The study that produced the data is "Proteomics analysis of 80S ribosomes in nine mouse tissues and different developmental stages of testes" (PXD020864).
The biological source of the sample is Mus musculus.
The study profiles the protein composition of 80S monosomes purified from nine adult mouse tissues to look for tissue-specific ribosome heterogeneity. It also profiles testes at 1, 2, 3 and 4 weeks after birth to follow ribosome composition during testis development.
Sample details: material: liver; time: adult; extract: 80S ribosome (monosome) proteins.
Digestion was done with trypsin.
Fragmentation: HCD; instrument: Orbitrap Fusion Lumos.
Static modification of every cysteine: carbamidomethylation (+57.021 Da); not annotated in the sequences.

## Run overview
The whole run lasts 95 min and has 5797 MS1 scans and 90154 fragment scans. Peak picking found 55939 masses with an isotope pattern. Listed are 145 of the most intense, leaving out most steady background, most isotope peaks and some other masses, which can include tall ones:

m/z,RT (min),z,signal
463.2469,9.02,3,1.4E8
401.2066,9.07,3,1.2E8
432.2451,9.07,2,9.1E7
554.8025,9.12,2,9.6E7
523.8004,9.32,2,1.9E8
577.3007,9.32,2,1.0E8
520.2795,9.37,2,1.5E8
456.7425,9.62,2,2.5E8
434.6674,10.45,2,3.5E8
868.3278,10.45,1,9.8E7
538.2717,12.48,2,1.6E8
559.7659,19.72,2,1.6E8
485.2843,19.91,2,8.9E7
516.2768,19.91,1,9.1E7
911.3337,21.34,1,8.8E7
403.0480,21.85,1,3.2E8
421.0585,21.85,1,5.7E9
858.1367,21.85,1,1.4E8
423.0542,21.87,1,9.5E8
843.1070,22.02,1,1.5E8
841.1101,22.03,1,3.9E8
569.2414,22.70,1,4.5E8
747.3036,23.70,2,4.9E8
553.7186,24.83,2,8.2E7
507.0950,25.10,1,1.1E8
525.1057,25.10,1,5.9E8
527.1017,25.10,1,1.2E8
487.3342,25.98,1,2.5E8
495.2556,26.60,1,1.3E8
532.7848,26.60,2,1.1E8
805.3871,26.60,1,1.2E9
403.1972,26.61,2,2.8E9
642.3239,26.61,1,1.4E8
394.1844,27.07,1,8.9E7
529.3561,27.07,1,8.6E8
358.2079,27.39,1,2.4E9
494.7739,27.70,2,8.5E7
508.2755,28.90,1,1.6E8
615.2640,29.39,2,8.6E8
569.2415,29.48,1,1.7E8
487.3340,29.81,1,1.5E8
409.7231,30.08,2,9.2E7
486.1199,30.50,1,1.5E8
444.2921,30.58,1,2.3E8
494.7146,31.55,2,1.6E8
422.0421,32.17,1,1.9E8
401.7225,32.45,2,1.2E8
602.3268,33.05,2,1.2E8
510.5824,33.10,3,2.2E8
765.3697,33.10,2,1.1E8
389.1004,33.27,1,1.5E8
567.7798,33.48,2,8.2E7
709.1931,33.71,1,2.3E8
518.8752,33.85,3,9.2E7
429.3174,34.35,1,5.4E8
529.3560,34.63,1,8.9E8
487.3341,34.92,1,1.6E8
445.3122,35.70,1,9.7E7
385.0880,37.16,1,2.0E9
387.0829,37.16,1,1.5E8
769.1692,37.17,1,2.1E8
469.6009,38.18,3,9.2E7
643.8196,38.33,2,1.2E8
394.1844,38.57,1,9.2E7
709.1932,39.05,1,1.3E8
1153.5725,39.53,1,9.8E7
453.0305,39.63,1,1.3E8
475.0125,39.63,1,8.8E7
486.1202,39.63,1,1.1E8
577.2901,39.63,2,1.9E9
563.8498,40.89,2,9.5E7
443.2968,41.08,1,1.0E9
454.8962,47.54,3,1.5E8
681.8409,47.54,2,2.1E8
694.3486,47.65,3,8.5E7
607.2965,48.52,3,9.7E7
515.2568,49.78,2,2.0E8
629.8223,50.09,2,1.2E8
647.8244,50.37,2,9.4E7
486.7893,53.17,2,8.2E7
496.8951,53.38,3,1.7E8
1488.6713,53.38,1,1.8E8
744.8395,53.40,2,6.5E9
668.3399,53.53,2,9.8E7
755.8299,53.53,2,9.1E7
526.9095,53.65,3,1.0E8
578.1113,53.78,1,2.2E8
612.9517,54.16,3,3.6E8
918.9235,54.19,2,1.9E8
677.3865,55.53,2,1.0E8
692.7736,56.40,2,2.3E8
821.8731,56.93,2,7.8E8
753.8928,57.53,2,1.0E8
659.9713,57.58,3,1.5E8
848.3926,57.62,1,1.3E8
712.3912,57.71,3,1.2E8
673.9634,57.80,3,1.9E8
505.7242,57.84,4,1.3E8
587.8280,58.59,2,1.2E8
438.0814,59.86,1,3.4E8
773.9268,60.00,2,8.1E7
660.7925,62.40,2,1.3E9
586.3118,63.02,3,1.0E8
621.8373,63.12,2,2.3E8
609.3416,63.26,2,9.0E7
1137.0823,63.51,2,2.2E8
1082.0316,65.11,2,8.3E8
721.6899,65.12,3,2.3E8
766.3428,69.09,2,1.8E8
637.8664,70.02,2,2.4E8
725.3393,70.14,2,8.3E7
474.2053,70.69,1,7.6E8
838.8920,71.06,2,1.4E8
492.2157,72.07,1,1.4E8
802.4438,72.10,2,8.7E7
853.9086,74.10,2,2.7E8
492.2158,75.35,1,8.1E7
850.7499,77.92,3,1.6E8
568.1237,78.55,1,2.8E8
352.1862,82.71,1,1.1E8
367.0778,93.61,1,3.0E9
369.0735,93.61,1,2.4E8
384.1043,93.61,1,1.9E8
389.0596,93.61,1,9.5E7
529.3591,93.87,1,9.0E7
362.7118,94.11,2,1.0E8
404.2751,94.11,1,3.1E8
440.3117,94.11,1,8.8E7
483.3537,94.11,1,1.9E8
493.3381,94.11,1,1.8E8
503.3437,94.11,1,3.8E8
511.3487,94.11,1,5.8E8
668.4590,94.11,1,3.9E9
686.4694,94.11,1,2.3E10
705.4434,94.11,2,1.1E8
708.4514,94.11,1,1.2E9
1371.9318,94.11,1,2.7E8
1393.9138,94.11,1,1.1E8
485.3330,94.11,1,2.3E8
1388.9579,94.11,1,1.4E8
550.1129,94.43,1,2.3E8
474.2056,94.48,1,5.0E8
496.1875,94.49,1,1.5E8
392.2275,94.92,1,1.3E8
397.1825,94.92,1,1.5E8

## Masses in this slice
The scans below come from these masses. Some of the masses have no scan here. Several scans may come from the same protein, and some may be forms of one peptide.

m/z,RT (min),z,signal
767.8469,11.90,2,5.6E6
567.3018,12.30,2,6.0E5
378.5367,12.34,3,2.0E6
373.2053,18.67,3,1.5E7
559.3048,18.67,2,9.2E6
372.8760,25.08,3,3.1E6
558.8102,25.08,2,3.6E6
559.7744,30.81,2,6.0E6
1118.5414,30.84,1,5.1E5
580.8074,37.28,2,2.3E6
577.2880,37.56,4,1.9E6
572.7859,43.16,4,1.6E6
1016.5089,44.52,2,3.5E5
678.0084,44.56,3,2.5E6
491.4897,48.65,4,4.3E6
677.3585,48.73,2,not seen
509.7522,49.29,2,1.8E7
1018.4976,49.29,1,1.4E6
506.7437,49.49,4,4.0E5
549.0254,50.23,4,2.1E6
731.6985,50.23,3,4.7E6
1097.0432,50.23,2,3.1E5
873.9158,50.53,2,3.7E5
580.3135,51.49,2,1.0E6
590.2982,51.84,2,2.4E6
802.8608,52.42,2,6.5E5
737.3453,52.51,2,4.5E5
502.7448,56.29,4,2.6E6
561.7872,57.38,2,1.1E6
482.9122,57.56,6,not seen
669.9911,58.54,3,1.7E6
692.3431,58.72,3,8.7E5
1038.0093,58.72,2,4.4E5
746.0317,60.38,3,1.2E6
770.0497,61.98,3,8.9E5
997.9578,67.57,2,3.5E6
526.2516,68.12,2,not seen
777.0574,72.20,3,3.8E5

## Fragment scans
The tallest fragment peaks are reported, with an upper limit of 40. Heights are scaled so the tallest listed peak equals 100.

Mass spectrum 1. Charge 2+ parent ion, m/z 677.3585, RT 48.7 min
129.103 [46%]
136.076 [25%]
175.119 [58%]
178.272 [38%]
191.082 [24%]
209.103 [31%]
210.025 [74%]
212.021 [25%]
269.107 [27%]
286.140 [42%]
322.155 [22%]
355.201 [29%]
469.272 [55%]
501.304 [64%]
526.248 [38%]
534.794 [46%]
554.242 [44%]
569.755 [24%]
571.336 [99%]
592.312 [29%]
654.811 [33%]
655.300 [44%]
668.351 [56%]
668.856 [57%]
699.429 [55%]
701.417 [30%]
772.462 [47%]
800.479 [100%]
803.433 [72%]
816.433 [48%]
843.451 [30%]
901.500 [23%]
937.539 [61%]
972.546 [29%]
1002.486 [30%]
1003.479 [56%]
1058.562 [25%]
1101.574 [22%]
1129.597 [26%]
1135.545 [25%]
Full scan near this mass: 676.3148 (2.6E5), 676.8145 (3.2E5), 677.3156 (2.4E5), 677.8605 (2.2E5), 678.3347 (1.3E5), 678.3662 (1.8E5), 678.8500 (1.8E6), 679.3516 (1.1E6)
Possible peptides:
1. GLDMHTKPWIR | 99%
Source protein: Betaine--homocysteine S-methyltransferase 1 (Bhmt, O35490)
Ion assignments: 175.12: y1, 269.11: internal-MH, 286.14: b3, 469.27: y7(2+), 526.25: a5, 534.79: y8(2+), 554.24: b5, 571.34: y4, 592.31: y9(2+), 668.35: precursor-18(2+), 668.86: precursor-17(2+), 699.43: y5, 800.48: y6, 937.54: y7

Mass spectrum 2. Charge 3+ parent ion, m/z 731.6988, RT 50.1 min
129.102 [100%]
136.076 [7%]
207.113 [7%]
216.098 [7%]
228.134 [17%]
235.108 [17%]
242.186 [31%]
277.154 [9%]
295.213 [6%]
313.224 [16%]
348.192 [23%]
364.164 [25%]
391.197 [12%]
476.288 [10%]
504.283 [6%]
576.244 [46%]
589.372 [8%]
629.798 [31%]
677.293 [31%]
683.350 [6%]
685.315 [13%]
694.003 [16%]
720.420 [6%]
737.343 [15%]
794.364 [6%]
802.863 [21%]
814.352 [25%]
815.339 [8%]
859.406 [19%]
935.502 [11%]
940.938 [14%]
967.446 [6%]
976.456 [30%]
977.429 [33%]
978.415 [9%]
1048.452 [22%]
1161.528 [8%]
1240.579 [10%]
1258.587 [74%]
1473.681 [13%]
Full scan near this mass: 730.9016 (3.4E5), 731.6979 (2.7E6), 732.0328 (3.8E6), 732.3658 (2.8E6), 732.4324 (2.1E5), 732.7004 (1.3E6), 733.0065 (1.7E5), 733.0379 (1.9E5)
Possible peptides:
1. LKAYLMSQPLAYHTPDCGK | 99%
Source protein: Betaine--homocysteine S-methyltransferase 1 (Bhmt, O35490)
Ion assignments: 129.10: y1-18, 136.08: Y immonium, 207.11: internal-AY-28, 216.10: internal-SQ, 235.11: internal-AY, 242.19: b2, 277.15: internal-YL, 295.21: b3-18, 313.22: b3, 348.19: internal-AYL, 364.16: y3, 476.29: b4, 576.24: y5, 589.37: b5, 629.80: y11(2+), 677.29: y6, 683.35: internal-PLAYHT, 685.32: y12-17(2+), 694.00: y18(3+), 737.34: y13(2+), 802.86: y14(2+), 814.35: y7, 859.41: y15(2+), 935.50: b8, 940.94: y16(2+), 967.45: y17-18(2+), 976.46: y17(2+), 1048.45: y9, 1161.53: y10, 1240.58: y11-18, 1258.59: y11, 1473.68: y13

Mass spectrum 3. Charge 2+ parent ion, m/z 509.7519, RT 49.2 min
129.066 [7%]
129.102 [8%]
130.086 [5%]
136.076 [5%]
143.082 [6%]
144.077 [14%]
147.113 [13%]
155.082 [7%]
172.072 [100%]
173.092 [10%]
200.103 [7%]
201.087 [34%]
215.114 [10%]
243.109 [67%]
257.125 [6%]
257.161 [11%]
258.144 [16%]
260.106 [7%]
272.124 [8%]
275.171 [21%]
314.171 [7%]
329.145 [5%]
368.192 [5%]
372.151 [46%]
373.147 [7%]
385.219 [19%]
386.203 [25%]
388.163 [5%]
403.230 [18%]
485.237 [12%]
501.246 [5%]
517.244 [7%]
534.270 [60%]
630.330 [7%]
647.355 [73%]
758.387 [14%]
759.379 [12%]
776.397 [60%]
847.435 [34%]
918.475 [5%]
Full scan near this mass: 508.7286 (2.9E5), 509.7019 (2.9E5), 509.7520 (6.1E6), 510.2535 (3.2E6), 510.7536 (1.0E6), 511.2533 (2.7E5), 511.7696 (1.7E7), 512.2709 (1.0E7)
Possible peptides:
1. (carb)-GAAELMQQK | 90%
Source protein: Betaine--homocysteine S-methyltransferase 1 (Bhmt, O35490)
Ion assignments: 129.10: y1-18, 130.09: y1-17, 143.08: internal-AA, 144.08: a2, 147.11: y1, 172.07: b2, 173.09: internal-AE-28, 201.09: internal-AE, 215.11: a3, 243.11: b3, 257.13: internal-QQ, 257.16: y2-18, 258.14: y2-17, 260.11: internal-MQ, 272.12: internal-AAE, 275.17: y2, 314.17: internal-AEL, 372.15: b4, 385.22: y3-18, 386.20: y3-17, 388.16: internal-MQQ, 403.23: y3, 485.24: b5, 501.25: internal-LMQQ, 517.24: y4-17, 534.27: y4, 630.33: y5-17, 647.36: y5, 758.39: y6-18, 776.40: y6, 847.44: y7, 918.48: y8

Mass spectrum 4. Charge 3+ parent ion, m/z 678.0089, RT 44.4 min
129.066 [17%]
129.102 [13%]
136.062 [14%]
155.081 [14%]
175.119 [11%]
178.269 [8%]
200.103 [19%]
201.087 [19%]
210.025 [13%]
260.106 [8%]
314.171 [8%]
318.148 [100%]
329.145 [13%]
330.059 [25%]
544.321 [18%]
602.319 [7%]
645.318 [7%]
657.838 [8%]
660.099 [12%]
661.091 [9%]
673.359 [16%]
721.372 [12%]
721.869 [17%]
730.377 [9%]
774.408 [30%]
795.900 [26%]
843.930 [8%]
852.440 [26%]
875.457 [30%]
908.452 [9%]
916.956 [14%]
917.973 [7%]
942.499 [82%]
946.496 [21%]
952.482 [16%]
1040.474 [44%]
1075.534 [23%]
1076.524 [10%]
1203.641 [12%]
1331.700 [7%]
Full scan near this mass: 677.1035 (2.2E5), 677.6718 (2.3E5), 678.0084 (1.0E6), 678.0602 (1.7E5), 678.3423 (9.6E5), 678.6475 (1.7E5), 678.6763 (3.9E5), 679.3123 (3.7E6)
Possible peptides:
1. GAAELMQQKEATTEQQLR | 99%
Source protein: Betaine--homocysteine S-methyltransferase 1 (Bhmt, O35490)
Ion assignments: 129.07: b2, 175.12: y1, 200.10: b3, 201.09: internal-AE, 260.11: internal-MQ, 314.17: internal-AEL, 329.15: b4, 544.32: y4, 602.32: y10(2+), 657.84: y11-17(2+), 673.36: y5, 721.37: y12-18(2+), 721.87: y12-17(2+), 730.38: y12(2+), 774.41: y6, 795.90: y13(2+), 843.93: y14-17(2+), 852.44: y14(2+), 875.46: y7, 908.45: y15-17(2+), 916.96: y15(2+), 946.50: y8, 952.48: y16(2+), 1075.53: y9, 1203.64: y10, 1331.70: y11

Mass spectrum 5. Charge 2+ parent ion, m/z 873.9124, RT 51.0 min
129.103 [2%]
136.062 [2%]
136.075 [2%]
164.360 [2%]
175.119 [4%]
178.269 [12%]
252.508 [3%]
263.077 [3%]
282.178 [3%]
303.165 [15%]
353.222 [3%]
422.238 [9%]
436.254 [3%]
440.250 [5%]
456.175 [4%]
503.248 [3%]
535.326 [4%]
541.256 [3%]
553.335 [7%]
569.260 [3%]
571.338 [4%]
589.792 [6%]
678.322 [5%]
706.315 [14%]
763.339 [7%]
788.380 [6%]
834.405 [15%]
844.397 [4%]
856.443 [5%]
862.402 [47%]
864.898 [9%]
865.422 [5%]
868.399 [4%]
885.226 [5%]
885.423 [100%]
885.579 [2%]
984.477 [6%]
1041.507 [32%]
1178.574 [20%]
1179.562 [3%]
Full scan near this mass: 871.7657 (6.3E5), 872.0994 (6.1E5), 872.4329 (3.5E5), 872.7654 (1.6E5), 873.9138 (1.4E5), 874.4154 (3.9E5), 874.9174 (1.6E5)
Possible peptides:
1. GPEGDLHGVPPGECAVR | 90%
Source protein: Betaine--homocysteine S-methyltransferase 1 (Bhmt, O35490)
Ion assignments: 175.12: y1, 456.18: b5, 569.26: b6, 589.79: y11(2+), 678.32: a7, 706.32: b7, 763.34: b8, 788.38: y7, 834.41: a9, 844.40: b9-18, 862.40: b9, 864.90: precursor-18(2+), 868.40: y8-17, 885.42: y8, 984.48: y9, 1041.51: y10, 1178.57: y11

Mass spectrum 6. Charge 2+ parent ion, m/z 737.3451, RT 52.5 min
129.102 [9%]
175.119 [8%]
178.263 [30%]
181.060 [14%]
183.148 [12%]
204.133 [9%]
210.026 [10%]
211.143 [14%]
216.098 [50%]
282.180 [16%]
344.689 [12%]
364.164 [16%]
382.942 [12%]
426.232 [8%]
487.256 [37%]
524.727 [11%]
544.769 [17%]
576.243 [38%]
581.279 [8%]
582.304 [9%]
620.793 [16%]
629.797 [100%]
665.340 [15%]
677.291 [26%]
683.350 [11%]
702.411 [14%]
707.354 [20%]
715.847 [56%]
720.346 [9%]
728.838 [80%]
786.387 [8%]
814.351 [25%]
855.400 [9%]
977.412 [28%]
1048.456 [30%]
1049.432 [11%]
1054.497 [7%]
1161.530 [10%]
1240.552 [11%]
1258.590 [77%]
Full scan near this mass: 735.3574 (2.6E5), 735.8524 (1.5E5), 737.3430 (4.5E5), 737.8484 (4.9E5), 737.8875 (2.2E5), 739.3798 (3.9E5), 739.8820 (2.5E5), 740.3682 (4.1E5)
Relative to scan 2, this peptide measures about 719.40 Da lighter. Recurring here: that scan's y3, y5, y6, y7, y9, y10, y11 and y11(2+). Shifted by that mass: that scan's b8 to 216.10 (b2 here).
Possible peptides:
1. SQPLAYHTPDCGK | 99%
Source protein: Betaine--homocysteine S-methyltransferase 1 (Bhmt, O35490)
Ion assignments: 129.10: y1-18, 183.15: internal-PL-28, 204.13: y2, 211.14: internal-PL, 216.10: b2, 282.18: internal-PLA, 364.16: y3, 426.23: b4, 524.73: y9(2+), 576.24: y5, 582.30: internal-PLAYH, 620.79: y11-18(2+), 629.80: y11(2+), 677.29: y6, 683.35: internal-PLAYHT, 728.84: precursor-17(2+), 814.35: y7, 977.41: y8, 1048.46: y9, 1161.53: y10, 1258.59: y11

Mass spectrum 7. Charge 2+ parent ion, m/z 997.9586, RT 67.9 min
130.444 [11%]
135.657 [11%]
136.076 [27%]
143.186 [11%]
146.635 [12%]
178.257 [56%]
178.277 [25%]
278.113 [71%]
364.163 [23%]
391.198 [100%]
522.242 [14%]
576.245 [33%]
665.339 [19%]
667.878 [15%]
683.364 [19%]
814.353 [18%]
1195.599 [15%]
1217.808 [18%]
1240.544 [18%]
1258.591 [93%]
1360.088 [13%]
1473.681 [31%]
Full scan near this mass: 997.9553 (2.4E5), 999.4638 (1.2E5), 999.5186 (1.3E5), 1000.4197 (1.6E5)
Possible peptides:
1. (carb)-AYLMSQPLAYHTPDCGK | 40%
Source protein: Betaine--homocysteine S-methyltransferase 1 (Bhmt, O35490), if the peptide is right
Ion assignments: 136.08: Y immonium, 278.11: b2, 364.16: y3, 391.20: b3, 522.24: b4, 576.25: y5, 814.35: y7, 1258.59: y11, 1473.68: y13

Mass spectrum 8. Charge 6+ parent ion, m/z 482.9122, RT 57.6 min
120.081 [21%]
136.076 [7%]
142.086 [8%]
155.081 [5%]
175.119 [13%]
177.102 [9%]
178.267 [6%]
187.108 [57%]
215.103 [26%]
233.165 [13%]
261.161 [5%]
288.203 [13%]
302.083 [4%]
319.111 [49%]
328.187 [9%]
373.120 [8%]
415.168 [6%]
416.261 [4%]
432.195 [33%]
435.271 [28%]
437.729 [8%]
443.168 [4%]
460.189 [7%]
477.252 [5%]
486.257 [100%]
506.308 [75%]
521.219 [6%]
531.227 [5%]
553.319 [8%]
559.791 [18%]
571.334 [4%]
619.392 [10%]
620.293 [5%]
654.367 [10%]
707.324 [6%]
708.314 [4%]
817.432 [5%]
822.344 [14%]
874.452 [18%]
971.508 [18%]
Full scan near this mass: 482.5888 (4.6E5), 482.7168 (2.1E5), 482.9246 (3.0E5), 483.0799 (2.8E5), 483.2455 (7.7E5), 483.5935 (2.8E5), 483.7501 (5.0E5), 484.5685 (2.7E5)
Possible peptides:
1. GFLPPASEKHGSWGSGLDMHTKPWIR selected as M+1 | 60%
Source protein: Betaine--homocysteine S-methyltransferase 1 (Bhmt, O35490), if the peptide is right
Ion assignments: 120.08: F immonium, 175.12: y1, 177.10: a2, 288.20: y2, 571.33: y4

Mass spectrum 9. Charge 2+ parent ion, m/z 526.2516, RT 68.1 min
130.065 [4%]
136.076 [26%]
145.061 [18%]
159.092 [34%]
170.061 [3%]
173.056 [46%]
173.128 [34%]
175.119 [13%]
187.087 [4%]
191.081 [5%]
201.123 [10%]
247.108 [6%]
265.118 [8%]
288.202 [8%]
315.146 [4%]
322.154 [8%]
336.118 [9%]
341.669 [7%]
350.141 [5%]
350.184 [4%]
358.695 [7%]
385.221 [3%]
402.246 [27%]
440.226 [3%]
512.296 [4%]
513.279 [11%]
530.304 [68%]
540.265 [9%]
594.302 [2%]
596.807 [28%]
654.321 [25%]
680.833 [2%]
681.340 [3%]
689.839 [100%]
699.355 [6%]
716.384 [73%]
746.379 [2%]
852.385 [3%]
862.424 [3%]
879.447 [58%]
Possible peptides:
1. (carb)-EYWQNLR | 90%
Source protein: Betaine--homocysteine S-methyltransferase 1 (Bhmt, O35490)
Ion assignments: 136.08: Y immonium, 145.06: a1, 159.09: W immonium, 173.06: b1, 175.12: y1, 288.20: y2, 315.15: internal-WQ, 336.12: b2, 350.18: y5-17(2+), 358.70: y5(2+), 385.22: y3-17, 402.25: y3, 440.23: y6(2+), 512.30: y4-18, 513.28: y4-17, 530.30: y4, 699.36: y5-17, 716.38: y5, 862.42: y6-17, 879.45: y6

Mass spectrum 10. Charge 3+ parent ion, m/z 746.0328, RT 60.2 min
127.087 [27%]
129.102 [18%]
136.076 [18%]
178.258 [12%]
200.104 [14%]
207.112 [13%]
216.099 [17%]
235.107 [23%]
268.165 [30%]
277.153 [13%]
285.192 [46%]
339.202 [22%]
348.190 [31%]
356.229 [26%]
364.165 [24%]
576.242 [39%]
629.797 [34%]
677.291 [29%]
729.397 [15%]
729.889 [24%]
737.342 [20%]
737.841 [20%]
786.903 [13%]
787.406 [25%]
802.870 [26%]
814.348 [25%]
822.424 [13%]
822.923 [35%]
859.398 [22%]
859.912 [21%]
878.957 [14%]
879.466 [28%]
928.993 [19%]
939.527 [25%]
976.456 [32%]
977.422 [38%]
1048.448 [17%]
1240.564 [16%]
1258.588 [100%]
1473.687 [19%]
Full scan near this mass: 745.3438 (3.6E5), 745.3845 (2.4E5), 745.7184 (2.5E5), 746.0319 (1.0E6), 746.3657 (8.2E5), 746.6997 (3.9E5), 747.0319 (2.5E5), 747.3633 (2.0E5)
Against scan 2, the neutral mass is about 43.00 Da heavier. Shared peaks include scan 2's y9, y11, y11(2+), y13, y13(2+), y14(2+), y15(2+) and y17(2+). Shifted by that mass: scan 2's b2 to 285.19, b3 to 356.23.
Possible peptides:
1. LK(carb)AYLMSQPLAYHTPDCGK | 85%
Source protein: Betaine--homocysteine S-methyltransferase 1 (Bhmt, O35490)
Ion assignments: 129.10: y1-18, 136.08: Y immonium, 207.11: internal-AY-28, 216.10: internal-SQ, 235.11: internal-AY, 268.17: b2-17, 277.15: internal-YL, 285.19: b2, 339.20: b3-17, 348.19: internal-AYL, 356.23: b3, 364.17: y3, 576.24: y5, 629.80: y11(2+), 677.29: y6, 737.34: y13(2+), 737.84: y13(2+)+i, 802.87: y14(2+), 814.35: y7, 822.42: b14-17(2+), 859.40: y15(2+), 879.47: b15(2+), 976.46: y17(2+), 977.42: y8, 1048.45: y9, 1240.56: y11-18, 1258.59: y11, 1473.69: y13

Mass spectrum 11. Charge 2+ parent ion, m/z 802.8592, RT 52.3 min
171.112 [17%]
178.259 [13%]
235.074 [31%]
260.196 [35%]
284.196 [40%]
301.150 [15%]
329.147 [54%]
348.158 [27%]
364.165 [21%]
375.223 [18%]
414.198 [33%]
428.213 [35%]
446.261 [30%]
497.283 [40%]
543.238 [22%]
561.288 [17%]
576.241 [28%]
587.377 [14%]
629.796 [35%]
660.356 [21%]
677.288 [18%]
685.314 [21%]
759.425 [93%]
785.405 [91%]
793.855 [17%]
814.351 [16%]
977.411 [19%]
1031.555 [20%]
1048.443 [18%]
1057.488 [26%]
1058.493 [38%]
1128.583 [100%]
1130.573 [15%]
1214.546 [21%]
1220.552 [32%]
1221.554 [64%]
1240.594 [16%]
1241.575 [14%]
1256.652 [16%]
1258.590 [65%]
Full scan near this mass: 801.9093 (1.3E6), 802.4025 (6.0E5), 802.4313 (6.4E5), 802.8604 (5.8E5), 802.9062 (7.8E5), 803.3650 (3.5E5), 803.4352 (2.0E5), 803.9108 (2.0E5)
Relative to scan 6, the neutral mass is about 131.03 Da heavier. Recurring here: scan 6's y3, y5, y6, y7, y8, y9, y11 and y11(2+).
Possible peptides:
1. MSQPLAYHTPDCGK | 99%
Source protein: Betaine--homocysteine S-methyltransferase 1 (Bhmt, O35490)
Ion assignments: 364.17: y3, 576.24: y5, 629.80: y11(2+), 677.29: y6, 685.31: y12-17(2+), 793.86: precursor-18(2+), 814.35: y7, 977.41: y8, 1048.44: y9, 1240.59: y11-18, 1241.58: b11, 1258.59: y11

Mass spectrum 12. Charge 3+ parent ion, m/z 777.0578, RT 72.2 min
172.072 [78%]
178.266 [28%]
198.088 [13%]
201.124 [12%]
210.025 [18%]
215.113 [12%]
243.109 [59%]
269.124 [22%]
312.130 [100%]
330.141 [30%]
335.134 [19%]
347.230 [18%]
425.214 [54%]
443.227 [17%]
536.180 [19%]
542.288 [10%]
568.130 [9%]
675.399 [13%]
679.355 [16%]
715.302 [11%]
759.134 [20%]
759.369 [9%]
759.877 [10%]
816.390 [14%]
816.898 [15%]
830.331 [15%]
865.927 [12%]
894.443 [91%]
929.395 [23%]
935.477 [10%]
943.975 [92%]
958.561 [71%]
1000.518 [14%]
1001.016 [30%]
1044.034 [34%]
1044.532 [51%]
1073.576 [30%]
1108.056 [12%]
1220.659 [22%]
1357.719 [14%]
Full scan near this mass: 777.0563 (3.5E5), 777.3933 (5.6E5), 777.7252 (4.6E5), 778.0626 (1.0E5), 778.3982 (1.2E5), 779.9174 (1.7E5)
Possible peptides:
1. (carb)-AGASIVGVNCHFDPSVSLQTVK | 90%
Source protein: Betaine--homocysteine S-methyltransferase 1 (Bhmt, O35490)
Ion assignments: 172.07: b2, 201.12: internal-SI, 215.11: a3, 243.11: b3, 312.13: b4-18, 330.14: b4, 347.23: y3, 425.21: b5-18, 443.23: b5, 542.29: b6, 675.40: y6, 679.36: y12(2+), 759.37: y13(2+), 759.88: y13(2+)+i, 816.39: y14(2+), 816.90: y14(2+)+i, 865.93: y15(2+), 894.44: y16(2+), 935.48: y17-17(2+), 943.98: y17(2+), 958.56: y9, 1000.52: y18(2+), 1001.02: y18(2+)+i, 1044.03: y19(2+), 1044.53: y19(2+)+i, 1073.58: y10, 1108.06: y21(2+), 1220.66: y11, 1357.72: y12

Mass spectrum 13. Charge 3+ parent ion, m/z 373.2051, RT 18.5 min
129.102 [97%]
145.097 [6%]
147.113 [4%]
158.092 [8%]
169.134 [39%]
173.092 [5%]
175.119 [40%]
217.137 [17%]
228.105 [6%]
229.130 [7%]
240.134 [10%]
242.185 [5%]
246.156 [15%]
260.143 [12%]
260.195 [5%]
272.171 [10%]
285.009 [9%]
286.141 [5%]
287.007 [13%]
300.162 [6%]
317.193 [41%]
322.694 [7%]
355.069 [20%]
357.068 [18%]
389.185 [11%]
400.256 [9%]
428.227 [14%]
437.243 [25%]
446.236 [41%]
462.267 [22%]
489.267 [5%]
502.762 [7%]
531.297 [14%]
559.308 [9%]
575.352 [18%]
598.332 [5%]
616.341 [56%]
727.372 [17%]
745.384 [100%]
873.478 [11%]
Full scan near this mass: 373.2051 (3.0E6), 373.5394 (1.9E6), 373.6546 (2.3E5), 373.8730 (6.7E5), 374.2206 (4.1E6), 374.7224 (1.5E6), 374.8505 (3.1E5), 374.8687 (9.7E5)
Possible peptides:
1. LMKEGLEAAR | 99%
Source protein: Betaine--homocysteine S-methyltransferase 1 (Bhmt, O35490)
Ion assignments: 158.09: y1-17, 175.12: y1, 217.14: a2, 229.13: y2-17, 246.16: y2, 260.14: internal-MK, 317.19: y3, 389.19: internal-MKE, 428.23: y4-18, 437.24: y8(2+), 446.24: y4, 502.76: y9(2+), 559.31: precursor(2+), 598.33: y6-18, 616.34: y6, 727.37: y7-18, 745.38: y7, 873.48: y8

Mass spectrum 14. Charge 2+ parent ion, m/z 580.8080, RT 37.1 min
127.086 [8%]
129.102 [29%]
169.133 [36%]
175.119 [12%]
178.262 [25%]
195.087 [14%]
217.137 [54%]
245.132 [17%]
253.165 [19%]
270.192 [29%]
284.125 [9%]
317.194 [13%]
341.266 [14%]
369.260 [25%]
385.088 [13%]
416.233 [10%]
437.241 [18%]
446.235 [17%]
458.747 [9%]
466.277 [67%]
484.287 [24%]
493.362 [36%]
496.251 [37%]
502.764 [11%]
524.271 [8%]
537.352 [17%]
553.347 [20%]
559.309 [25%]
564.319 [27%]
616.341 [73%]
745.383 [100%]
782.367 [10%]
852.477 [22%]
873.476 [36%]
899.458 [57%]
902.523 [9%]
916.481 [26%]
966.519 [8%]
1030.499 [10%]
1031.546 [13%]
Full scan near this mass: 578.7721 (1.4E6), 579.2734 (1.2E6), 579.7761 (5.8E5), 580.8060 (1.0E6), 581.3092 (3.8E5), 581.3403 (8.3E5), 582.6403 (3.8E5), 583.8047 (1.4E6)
Against scan 13, the neutral mass is about 43.01 Da heavier. Shared peaks include that scan's y1, y3, y4, y6 and y7. Moved by the same mass, divided by the ion's charge: scan 13's y8 to 916.48, y8(2+) to 458.75, y9(2+) to 524.27.
Possible peptides:
1. LMK(carb)EGLEAAR | 85%
Source protein: Betaine--homocysteine S-methyltransferase 1 (Bhmt, O35490)
Ion assignments: 175.12: y1, 217.14: a2, 245.13: b2, 317.19: y3, 416.23: b3, 446.24: y4, 458.75: y8(2+), 524.27: y9(2+), 616.34: y6, 745.38: y7, 899.46: y8-17, 916.48: y8, 1030.50: y9-17

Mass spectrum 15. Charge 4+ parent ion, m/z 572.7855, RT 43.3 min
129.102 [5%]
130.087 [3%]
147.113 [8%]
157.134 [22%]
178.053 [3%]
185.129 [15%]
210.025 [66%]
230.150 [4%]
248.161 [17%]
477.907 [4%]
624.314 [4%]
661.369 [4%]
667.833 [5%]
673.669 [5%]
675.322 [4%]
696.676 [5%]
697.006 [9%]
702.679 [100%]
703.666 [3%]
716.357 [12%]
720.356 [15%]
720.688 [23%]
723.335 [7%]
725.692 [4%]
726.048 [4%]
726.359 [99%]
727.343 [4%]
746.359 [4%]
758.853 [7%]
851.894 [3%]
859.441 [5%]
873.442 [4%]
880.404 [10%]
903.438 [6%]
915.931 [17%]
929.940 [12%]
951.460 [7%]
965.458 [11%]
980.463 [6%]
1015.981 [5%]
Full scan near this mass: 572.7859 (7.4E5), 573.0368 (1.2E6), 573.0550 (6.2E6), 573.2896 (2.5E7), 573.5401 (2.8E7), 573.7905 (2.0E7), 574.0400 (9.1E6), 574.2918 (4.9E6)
Possible peptides:
1. IASGRPYNPS(-h2o)M(ox)SRPDAWGVTK | 15%
2. IASGRPYNPSM(ox)S(-h2o)RPDAWGVTK | 15%
3. IASGRPYNPSM(ox)SRPD(-h2o)AWGVTK | 5%
Source protein: Betaine--homocysteine S-methyltransferase 1 (Bhmt, O35490), if the peptide is right
Ion assignments, taking the likeliest candidate: 129.10: y1-18, 130.09: y1-17, 147.11: y1, 157.13: a2, 185.13: b2, 230.15: y2-18, 248.16: y2, 661.37: y6, 725.69: y20(3+), 859.44: b8, 873.44: y8, 980.46: y17(2+)

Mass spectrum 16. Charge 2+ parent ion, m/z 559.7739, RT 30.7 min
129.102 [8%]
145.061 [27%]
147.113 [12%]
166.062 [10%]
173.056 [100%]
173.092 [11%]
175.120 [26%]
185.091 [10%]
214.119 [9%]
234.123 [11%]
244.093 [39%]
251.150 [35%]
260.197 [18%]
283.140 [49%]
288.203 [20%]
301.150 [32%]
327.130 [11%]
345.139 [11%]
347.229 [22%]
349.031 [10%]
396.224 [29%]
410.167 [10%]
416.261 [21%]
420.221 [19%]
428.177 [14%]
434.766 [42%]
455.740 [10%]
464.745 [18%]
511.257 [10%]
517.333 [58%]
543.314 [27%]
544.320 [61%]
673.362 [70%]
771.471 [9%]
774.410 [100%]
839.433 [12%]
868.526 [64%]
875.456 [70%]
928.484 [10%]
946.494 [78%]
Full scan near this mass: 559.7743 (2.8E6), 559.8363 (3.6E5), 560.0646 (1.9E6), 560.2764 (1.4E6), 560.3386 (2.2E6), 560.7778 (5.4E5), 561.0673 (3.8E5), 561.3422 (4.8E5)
Compared with scan 4, the neutral mass is about 913.47 Da lighter. The peaks in common include scan 4's y1, y4, y5, y6, y7 and y8.
Possible peptides:
1. (carb)-EATTEQQLR | 90%
Source protein: Betaine--homocysteine S-methyltransferase 1 (Bhmt, O35490)
Ion assignments: 145.06: a1, 173.06: b1, 173.09: internal-AT, 175.12: y1, 244.09: b2, 288.20: y2, 327.13: b3-18, 345.14: b3, 416.26: y3, 428.18: b4-18, 464.75: y8-18(2+), 544.32: y4, 673.36: y5, 774.41: y6, 875.46: y7, 928.48: y8-18, 946.49: y8

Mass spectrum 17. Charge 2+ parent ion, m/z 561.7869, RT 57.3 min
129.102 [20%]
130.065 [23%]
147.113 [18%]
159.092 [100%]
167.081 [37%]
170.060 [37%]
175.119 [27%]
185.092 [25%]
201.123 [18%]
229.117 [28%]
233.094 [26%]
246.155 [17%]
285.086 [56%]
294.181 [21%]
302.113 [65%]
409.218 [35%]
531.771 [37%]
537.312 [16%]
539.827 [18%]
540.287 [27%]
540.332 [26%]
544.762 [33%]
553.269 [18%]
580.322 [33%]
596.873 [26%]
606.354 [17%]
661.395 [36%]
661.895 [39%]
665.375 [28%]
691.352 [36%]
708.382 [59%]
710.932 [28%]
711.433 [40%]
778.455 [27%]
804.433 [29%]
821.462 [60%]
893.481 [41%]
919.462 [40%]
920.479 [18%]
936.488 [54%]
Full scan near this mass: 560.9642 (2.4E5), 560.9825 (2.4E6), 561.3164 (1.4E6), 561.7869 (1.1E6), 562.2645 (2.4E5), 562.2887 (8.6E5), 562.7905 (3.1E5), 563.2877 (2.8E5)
Possible peptides:
1. WDIQK(carb)YAR | 90%
Source protein: Betaine--homocysteine S-methyltransferase 1 (Bhmt, O35490) (or a close relative)
Ion assignments: 159.09: W immonium, 175.12: y1, 201.12: internal-DI-28, 229.12: internal-DI, 246.16: y2, 302.11: b2, 409.22: y3, 553.27: precursor-17(2+), 580.32: y4, 691.35: y5-17, 708.38: y5, 804.43: y6-17, 821.46: y6, 919.46: y7-17, 936.49: y7

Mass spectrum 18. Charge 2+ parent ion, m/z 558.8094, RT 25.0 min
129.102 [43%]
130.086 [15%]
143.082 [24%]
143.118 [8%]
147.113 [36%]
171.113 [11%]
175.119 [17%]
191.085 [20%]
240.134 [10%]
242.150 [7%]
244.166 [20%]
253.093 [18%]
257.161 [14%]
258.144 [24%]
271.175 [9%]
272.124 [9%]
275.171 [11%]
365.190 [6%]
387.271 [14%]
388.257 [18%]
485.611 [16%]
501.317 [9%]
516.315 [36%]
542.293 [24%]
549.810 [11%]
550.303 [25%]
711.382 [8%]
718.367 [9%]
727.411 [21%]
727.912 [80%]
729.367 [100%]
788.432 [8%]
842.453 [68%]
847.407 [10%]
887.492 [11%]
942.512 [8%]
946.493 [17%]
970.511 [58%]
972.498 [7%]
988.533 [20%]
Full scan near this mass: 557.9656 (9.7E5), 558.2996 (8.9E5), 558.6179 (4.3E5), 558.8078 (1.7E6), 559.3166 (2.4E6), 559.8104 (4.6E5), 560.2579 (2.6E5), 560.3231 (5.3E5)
Possible peptides:
1. VATRWDIQK | 99%
Source protein: Betaine--homocysteine S-methyltransferase 1 (Bhmt, O35490) (or a close relative)
Ion assignments: 129.10: y1-18, 130.09: y1-17, 143.12: a2, 147.11: y1, 171.11: b2, 242.15: internal-IQ, 244.17: a3, 257.16: y2-18, 258.14: y2-17, 275.17: y2, 365.19: b6(2+), 388.26: y3, 549.81: precursor-18(2+), 550.30: precursor-17(2+), 729.37: b6, 842.45: b7, 942.51: a8, 970.51: b8

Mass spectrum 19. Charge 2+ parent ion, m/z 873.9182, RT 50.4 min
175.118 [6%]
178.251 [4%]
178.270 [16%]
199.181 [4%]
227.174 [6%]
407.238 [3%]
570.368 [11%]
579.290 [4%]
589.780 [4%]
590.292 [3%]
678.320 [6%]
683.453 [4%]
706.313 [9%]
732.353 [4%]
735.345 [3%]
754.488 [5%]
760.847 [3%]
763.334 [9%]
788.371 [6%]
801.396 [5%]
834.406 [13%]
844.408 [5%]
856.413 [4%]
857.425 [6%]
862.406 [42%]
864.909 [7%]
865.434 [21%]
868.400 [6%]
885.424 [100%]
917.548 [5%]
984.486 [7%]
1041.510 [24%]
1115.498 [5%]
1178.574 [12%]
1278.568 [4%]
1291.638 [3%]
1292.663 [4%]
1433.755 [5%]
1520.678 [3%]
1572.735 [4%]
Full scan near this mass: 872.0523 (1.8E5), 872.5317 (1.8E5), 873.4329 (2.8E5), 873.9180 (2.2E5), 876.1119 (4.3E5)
The same precursor as scan 5. Recurring here: scan 5's b9, y1, y7, y8, y9, y10, y11 and y11(2+).
Possible peptides:
1. GPEGDLHGVPPGECAVR | 99%
Source protein: Betaine--homocysteine S-methyltransferase 1 (Bhmt, O35490)
Ion assignments: 175.12: y1, 407.24: internal-LHGV, 589.78: y11(2+), 678.32: a7, 706.31: b7, 732.35: y14(2+), 763.33: b8, 788.37: y7, 834.41: a9, 862.41: b9, 864.91: precursor-18(2+), 868.40: y8-17, 885.42: y8, 984.49: y9, 1041.51: y10, 1178.57: y11, 1291.64: y12

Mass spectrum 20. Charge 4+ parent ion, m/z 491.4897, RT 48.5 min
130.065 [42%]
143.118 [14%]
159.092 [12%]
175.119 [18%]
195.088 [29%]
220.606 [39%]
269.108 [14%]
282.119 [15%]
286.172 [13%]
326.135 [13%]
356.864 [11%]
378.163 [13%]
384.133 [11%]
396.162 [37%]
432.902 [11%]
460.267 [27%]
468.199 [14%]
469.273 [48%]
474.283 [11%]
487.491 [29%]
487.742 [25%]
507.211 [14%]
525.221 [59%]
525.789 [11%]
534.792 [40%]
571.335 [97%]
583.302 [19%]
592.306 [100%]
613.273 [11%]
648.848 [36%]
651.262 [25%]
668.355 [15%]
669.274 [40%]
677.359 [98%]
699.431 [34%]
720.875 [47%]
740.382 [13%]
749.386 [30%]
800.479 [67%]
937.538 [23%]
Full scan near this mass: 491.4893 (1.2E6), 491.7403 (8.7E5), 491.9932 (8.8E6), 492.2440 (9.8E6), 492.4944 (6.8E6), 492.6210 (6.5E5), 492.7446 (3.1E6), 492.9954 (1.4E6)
Against scan 1, this peptide measures about 609.23 Da heavier. Recurring here: that scan's y1, y4, y5, y6, y7 and y7(2+).
Possible peptides:
1. HGSWGSGLD(-h2o)M(ox)HTKPWIR | 65%
2. HGSW(ox)GS(-h2o)GLDMHTKPWIR | 10%
3. HGSWGS(-h2o)GLDM(ox)HTKPWIR | 10%
Source protein: Betaine--homocysteine S-methyltransferase 1 (Bhmt, O35490)
Ion assignments, taking the likeliest candidate: 159.09: W immonium, 175.12: y1, 195.09: b2, 282.12: b3, 286.17: y4(2+), 326.14: b7-18(2+), 460.27: y7-18(2+), 468.20: b4, 469.27: y7(2+), 474.28: y3, 507.21: b5-18, 525.22: b5, 571.34: y4, 651.26: b7-18, 669.27: b7, 699.43: y5, 800.48: y6, 937.54: y7

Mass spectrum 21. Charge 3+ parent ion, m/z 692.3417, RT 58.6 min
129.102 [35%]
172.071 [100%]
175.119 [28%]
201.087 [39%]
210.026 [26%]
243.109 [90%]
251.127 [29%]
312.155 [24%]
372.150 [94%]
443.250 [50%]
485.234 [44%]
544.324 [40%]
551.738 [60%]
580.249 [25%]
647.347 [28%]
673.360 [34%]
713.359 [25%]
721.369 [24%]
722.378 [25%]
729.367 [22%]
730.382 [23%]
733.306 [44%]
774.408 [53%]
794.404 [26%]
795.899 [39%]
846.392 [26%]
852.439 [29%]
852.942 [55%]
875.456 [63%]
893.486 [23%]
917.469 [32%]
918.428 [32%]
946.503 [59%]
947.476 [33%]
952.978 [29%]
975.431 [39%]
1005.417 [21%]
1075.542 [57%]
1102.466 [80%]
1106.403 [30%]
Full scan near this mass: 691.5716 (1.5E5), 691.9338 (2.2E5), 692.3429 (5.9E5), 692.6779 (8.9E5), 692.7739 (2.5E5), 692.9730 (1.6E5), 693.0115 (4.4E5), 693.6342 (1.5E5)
Against scan 4, the neutral mass is about 43.00 Da heavier. The peaks in common include scan 4's y5, y6, y7, y8, y9, y12(2+), y13(2+) and y14(2+). Moved by the same mass: scan 4's b3 to 243.11, b4 to 372.15.
Possible peptides:
1. (carb)-GAAELMQQKEATTEQQLR | 90%
Source protein: Betaine--homocysteine S-methyltransferase 1 (Bhmt, O35490)
Ion assignments: 172.07: b2, 175.12: y1, 201.09: internal-AE, 243.11: b3, 372.15: b4, 485.23: b5, 544.32: y4, 673.36: y5, 721.37: y12-18(2+), 730.38: y12(2+), 774.41: y6, 795.90: y13(2+), 852.44: y14(2+), 852.94: y14(2+)+i, 875.46: y7, 946.50: y8, 1075.54: y9

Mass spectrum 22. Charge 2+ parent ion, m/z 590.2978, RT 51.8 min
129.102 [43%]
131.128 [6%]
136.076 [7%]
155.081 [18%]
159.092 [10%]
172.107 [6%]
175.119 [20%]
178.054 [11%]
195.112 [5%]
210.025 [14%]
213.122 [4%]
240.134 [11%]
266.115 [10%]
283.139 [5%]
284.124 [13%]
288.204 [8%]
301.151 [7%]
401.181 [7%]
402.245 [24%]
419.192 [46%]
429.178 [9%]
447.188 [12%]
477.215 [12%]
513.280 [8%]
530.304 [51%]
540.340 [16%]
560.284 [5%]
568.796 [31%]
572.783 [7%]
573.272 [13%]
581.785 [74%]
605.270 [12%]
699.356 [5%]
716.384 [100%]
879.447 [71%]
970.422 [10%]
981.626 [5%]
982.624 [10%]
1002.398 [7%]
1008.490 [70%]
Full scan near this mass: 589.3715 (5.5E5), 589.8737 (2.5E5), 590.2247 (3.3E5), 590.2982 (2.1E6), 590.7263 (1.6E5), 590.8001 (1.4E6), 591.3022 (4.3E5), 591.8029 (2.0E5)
Against scan 9, this peptide measures about 128.09 Da heavier. Shared peaks include that scan's y1, y2, y3, y4, y5 and y6. Moved by the same mass: that scan's b1 to 301.15 (b2 here).
Possible peptides:
1. (carb)-KEYWQNLR | 90%
Source protein: Betaine--homocysteine S-methyltransferase 1 (Bhmt, O35490)
Ion assignments: 136.08: Y immonium, 159.09: W immonium, 172.11: b1, 175.12: y1, 283.14: b2-18, 284.12: b2-17, 288.20: y2, 301.15: b2, 402.25: y3, 447.19: b3-17, 513.28: y4-17, 530.30: y4, 581.79: precursor-17(2+), 699.36: y5-17, 716.38: y5, 879.45: y6, 1008.49: y7

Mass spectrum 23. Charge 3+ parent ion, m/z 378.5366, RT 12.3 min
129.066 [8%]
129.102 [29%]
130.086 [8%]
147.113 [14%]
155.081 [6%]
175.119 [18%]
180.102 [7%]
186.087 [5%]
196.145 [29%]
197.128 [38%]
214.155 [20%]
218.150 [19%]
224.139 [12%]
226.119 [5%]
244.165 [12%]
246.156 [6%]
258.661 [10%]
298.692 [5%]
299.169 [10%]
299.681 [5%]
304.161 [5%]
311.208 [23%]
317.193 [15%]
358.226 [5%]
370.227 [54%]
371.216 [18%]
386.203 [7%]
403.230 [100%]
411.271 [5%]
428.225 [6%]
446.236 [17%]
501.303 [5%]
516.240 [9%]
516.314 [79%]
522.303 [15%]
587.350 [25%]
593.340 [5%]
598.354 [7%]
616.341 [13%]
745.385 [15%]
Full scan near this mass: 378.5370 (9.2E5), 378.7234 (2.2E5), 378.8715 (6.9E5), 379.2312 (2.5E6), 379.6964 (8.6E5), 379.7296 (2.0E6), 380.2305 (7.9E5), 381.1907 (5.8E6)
Relative to scan 13, this peptide measures about 15.99 Da heavier. Shared peaks include scan 13's y1, y2, y3, y4, y6 and y7.
Possible peptides:
1. LM(ox)KEGLEAAR | 99%
Source protein: Betaine--homocysteine S-methyltransferase 1 (Bhmt, O35490)
Ion assignments: 175.12: y1, 197.13: b2-64, 246.16: y2, 317.19: y3, 428.23: y4-18, 446.24: y4, 616.34: y6, 745.39: y7

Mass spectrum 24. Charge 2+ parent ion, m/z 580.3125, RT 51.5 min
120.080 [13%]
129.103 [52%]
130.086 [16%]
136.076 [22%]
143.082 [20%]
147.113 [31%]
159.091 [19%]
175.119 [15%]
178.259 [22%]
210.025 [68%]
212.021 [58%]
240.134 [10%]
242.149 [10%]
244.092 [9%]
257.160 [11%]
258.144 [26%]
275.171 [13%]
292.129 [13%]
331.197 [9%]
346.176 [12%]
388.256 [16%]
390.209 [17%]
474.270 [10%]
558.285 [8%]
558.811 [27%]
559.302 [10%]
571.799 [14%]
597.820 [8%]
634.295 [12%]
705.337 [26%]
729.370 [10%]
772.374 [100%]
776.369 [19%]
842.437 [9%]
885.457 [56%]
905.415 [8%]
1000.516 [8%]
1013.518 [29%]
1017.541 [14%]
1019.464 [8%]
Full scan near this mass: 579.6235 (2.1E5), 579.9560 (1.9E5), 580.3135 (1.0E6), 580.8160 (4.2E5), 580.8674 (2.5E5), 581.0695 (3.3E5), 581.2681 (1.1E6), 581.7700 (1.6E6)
Relative to scan 18, this peptide measures about 43.01 Da heavier. Shared peaks include scan 18's y1, y2 and y3. Moved by the same mass: scan 18's b6 to 772.37, b7 to 885.46, b8 to 1013.52.
Possible peptides:
1. (carb)-VATRWDIQK | 90%
Source protein: Betaine--homocysteine S-methyltransferase 1 (Bhmt, O35490) (or a close relative)
Ion assignments: 129.10: y1-18, 130.09: y1-17, 143.08: b1, 147.11: y1, 159.09: W immonium, 242.15: internal-IQ, 257.16: y2-18, 258.14: y2-17, 275.17: y2, 388.26: y3, 571.80: precursor-17(2+), 772.37: b6, 885.46: b7, 1000.52: y8-17, 1013.52: b8, 1017.54: y8

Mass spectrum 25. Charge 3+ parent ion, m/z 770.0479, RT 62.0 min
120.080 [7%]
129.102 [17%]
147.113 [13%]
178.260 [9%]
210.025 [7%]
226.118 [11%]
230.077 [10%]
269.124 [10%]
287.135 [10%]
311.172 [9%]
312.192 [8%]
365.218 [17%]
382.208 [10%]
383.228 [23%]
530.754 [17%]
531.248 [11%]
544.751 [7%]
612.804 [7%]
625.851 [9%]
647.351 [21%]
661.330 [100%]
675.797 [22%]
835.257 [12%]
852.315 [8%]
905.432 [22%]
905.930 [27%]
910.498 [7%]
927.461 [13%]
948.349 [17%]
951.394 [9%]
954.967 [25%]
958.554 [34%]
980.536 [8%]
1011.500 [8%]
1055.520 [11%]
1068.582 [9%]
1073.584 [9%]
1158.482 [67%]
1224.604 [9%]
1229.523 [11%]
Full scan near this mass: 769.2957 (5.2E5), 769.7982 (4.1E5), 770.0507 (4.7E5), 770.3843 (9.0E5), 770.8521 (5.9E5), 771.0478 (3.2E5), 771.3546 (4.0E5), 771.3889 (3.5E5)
Possible peptides: no reliable match

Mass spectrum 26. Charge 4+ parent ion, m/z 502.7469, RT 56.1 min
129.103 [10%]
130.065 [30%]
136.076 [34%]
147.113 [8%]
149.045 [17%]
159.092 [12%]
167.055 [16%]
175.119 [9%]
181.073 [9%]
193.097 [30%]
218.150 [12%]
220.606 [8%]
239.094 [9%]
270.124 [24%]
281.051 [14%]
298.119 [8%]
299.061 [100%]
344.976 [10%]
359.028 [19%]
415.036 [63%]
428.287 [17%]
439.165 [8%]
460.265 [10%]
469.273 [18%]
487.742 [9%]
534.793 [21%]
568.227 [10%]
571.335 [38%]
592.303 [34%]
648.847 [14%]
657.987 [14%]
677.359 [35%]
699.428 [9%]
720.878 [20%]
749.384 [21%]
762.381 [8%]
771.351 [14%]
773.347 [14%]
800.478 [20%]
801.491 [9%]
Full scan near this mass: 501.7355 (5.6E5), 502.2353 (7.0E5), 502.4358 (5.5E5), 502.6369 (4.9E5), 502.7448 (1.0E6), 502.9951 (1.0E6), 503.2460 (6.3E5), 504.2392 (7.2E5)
Compared with scan 1, this peptide measures about 654.26 Da heavier. Recurring here: scan 1's y1, y4, y5, y6, y7(2+), y8(2+) and y9(2+).
Possible peptides:
1. (carb)-HGSWGSGLDMHTKPWIR | 80%
Source protein: Betaine--homocysteine S-methyltransferase 1 (Bhmt, O35490), if the peptide is right
Ion assignments: 159.09: W immonium, 175.12: y1, 181.07: b1, 460.27: y7-18(2+), 469.27: y7(2+), 534.79: y8(2+), 568.23: b5, 571.34: y4, 592.30: y9(2+), 648.85: y10(2+), 677.36: y11(2+), 699.43: y5, 720.88: y12(2+), 749.38: y13(2+), 800.48: y6

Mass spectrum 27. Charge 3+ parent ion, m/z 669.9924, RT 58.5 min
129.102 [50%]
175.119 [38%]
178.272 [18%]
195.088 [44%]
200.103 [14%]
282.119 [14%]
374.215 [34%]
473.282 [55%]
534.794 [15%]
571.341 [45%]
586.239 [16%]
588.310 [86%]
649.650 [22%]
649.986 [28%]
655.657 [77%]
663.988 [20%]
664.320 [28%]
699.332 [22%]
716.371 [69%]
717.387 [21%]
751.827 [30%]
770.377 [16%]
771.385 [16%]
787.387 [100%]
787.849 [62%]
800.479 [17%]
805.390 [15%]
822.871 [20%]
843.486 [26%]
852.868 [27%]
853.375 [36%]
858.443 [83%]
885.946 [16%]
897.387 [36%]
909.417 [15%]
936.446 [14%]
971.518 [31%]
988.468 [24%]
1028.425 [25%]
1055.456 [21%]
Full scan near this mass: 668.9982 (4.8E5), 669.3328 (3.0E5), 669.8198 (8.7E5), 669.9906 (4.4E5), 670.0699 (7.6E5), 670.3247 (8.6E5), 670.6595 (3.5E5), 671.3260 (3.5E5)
Possible peptides:
1. HGSWGSGLDMHTK(carb)PWIR | 35%
Source protein: Betaine--homocysteine S-methyltransferase 1 (Bhmt, O35490), if the peptide is right
Ion assignments: 175.12: y1, 195.09: b2, 282.12: b3, 571.34: y4, 663.99: precursor-18(3+), 664.32: precursor-17(3+), 843.49: y6, 897.39: b9, 1028.43: b10

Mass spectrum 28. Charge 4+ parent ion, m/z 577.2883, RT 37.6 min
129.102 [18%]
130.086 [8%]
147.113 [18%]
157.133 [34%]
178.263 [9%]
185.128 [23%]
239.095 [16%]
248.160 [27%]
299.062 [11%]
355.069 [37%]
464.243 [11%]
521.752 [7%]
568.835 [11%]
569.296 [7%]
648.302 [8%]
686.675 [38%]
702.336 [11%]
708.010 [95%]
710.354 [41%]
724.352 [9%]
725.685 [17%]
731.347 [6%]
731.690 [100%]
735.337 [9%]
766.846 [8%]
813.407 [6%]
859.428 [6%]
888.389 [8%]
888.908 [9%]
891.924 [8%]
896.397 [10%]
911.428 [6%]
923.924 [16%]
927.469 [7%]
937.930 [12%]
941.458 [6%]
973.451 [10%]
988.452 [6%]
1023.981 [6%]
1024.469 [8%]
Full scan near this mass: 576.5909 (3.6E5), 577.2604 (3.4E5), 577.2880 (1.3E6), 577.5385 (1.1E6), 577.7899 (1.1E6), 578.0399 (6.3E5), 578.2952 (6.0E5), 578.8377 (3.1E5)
Possible peptides:
1. IASGRPYNPSM(ox)SRPDAWGVTK | 90%
Source protein: Betaine--homocysteine S-methyltransferase 1 (Bhmt, O35490)
Ion assignments: 129.10: y1-18, 130.09: y1-17, 147.11: y1, 157.13: a2, 185.13: b2, 248.16: y2, 708.01: y19(3+), 724.35: y13(2+), 731.69: y20(3+), 911.43: y16(2+)

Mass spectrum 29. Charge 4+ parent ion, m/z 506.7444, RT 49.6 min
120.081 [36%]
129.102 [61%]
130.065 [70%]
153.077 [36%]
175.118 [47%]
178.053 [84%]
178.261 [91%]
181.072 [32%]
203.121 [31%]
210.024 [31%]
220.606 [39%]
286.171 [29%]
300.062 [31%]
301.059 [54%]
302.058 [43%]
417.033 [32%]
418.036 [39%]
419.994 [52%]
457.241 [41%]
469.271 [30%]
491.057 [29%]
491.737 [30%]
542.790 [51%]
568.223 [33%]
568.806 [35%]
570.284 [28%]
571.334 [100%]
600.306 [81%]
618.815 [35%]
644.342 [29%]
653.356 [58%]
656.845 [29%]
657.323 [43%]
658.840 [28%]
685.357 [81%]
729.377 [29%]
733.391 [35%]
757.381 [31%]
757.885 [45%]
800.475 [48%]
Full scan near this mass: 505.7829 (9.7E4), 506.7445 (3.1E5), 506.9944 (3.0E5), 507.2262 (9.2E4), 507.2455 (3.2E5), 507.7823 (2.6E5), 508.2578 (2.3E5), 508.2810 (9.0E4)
Against scan 1, the neutral mass is about 670.25 Da heavier. The peaks in common include scan 1's y1, y4, y6 and y7(2+).
Possible peptides:
1. (carb)-HGSWGSGLDM(ox)HTKPWIR | 80%
Source protein: Betaine--homocysteine S-methyltransferase 1 (Bhmt, O35490), if the peptide is right
Ion assignments: 153.08: a1, 175.12: y1, 181.07: b1, 286.17: y4(2+), 457.24: y11(3+), 469.27: y7(2+), 542.79: y8(2+), 568.22: b5, 571.33: y4, 600.31: y9(2+), 653.36: y11-64(2+), 656.85: y10(2+), 685.36: y11(2+), 757.38: y13(2+), 757.89: y13(2+)+i, 800.48: y6

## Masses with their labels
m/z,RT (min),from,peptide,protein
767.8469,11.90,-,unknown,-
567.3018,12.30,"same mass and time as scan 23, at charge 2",LM(ox)KEGLEAAR,Bhmt
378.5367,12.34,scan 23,LM(ox)KEGLEAAR,Bhmt
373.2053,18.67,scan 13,LMKEGLEAAR,Bhmt
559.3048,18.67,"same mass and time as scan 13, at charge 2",LMKEGLEAAR,Bhmt
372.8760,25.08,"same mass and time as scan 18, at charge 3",VATRWDIQK,Bhmt (or a close relative)
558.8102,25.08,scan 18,VATRWDIQK,Bhmt (or a close relative)
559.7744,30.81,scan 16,(carb)-EATTEQQLR,Bhmt
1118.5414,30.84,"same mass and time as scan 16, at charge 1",(carb)-EATTEQQLR,Bhmt
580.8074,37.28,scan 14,LMK(carb)EGLEAAR,Bhmt
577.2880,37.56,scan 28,IASGRPYNPSM(ox)SRPDAWGVTK,Bhmt
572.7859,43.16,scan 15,IASGRPYNPS(-h2o)M(ox)SRPDAWGVTK (only a guess),"Bhmt, if the peptide is right"
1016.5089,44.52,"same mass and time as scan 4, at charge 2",GAAELMQQKEATTEQQLR,Bhmt
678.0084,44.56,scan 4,GAAELMQQKEATTEQQLR,Bhmt
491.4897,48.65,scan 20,HGSWGSGLD(-h2o)M(ox)HTKPWIR (site uncertain),Bhmt
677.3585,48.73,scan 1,GLDMHTKPWIR,Bhmt
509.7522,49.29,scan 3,(carb)-GAAELMQQK,Bhmt
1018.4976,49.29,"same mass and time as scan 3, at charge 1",(carb)-GAAELMQQK,Bhmt
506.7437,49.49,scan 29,(carb)-HGSWGSGLDM(ox)HTKPWIR (uncertain),"Bhmt, if the peptide is right"
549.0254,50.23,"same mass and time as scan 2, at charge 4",LKAYLMSQPLAYHTPDCGK,Bhmt
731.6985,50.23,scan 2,LKAYLMSQPLAYHTPDCGK,Bhmt
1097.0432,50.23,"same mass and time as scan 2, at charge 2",LKAYLMSQPLAYHTPDCGK,Bhmt
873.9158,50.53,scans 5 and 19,GPEGDLHGVPPGECAVR,Bhmt
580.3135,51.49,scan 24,(carb)-VATRWDIQK,Bhmt (or a close relative)
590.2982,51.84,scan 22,(carb)-KEYWQNLR,Bhmt
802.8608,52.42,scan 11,MSQPLAYHTPDCGK,Bhmt
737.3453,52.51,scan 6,SQPLAYHTPDCGK,Bhmt
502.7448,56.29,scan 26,(carb)-HGSWGSGLDMHTKPWIR (uncertain),"Bhmt, if the peptide is right"
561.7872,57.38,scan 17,WDIQK(carb)YAR,Bhmt (or a close relative)
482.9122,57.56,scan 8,GFLPPASEKHGSWGSGLDMHTKPWIR selected as M+1 (uncertain),"Bhmt, if the peptide is right"
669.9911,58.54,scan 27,HGSWGSGLDMHTK(carb)PWIR (only a guess),"Bhmt, if the peptide is right"
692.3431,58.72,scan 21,(carb)-GAAELMQQKEATTEQQLR,Bhmt
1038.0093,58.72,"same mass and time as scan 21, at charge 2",(carb)-GAAELMQQKEATTEQQLR,Bhmt
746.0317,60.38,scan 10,LK(carb)AYLMSQPLAYHTPDCGK,Bhmt
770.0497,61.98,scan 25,unknown,-
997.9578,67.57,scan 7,(carb)-AYLMSQPLAYHTPDCGK (only a guess),"Bhmt, if the peptide is right"
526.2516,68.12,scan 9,(carb)-EYWQNLR,Bhmt
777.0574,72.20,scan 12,(carb)-AGASIVGVNCHFDPSVSLQTVK,Bhmt

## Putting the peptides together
- Scans 1, 2, 3, 4, 5, 6, 9, 10, 11, 12, 13, 14, 16, 17, 18, 19, 20, 21, 22, 23, 24 and 28: 16 peptides of Betaine--homocysteine S-methyltransferase 1 (Bhmt, O35490). These scans cover residues 188-204, 208-258, 275-286, 328-344 and 349-395 of its 407 residues. 2 of the peptides could also come from a close relative. Scans 7, 8, 15, 26, 27 and 29 may belong here too.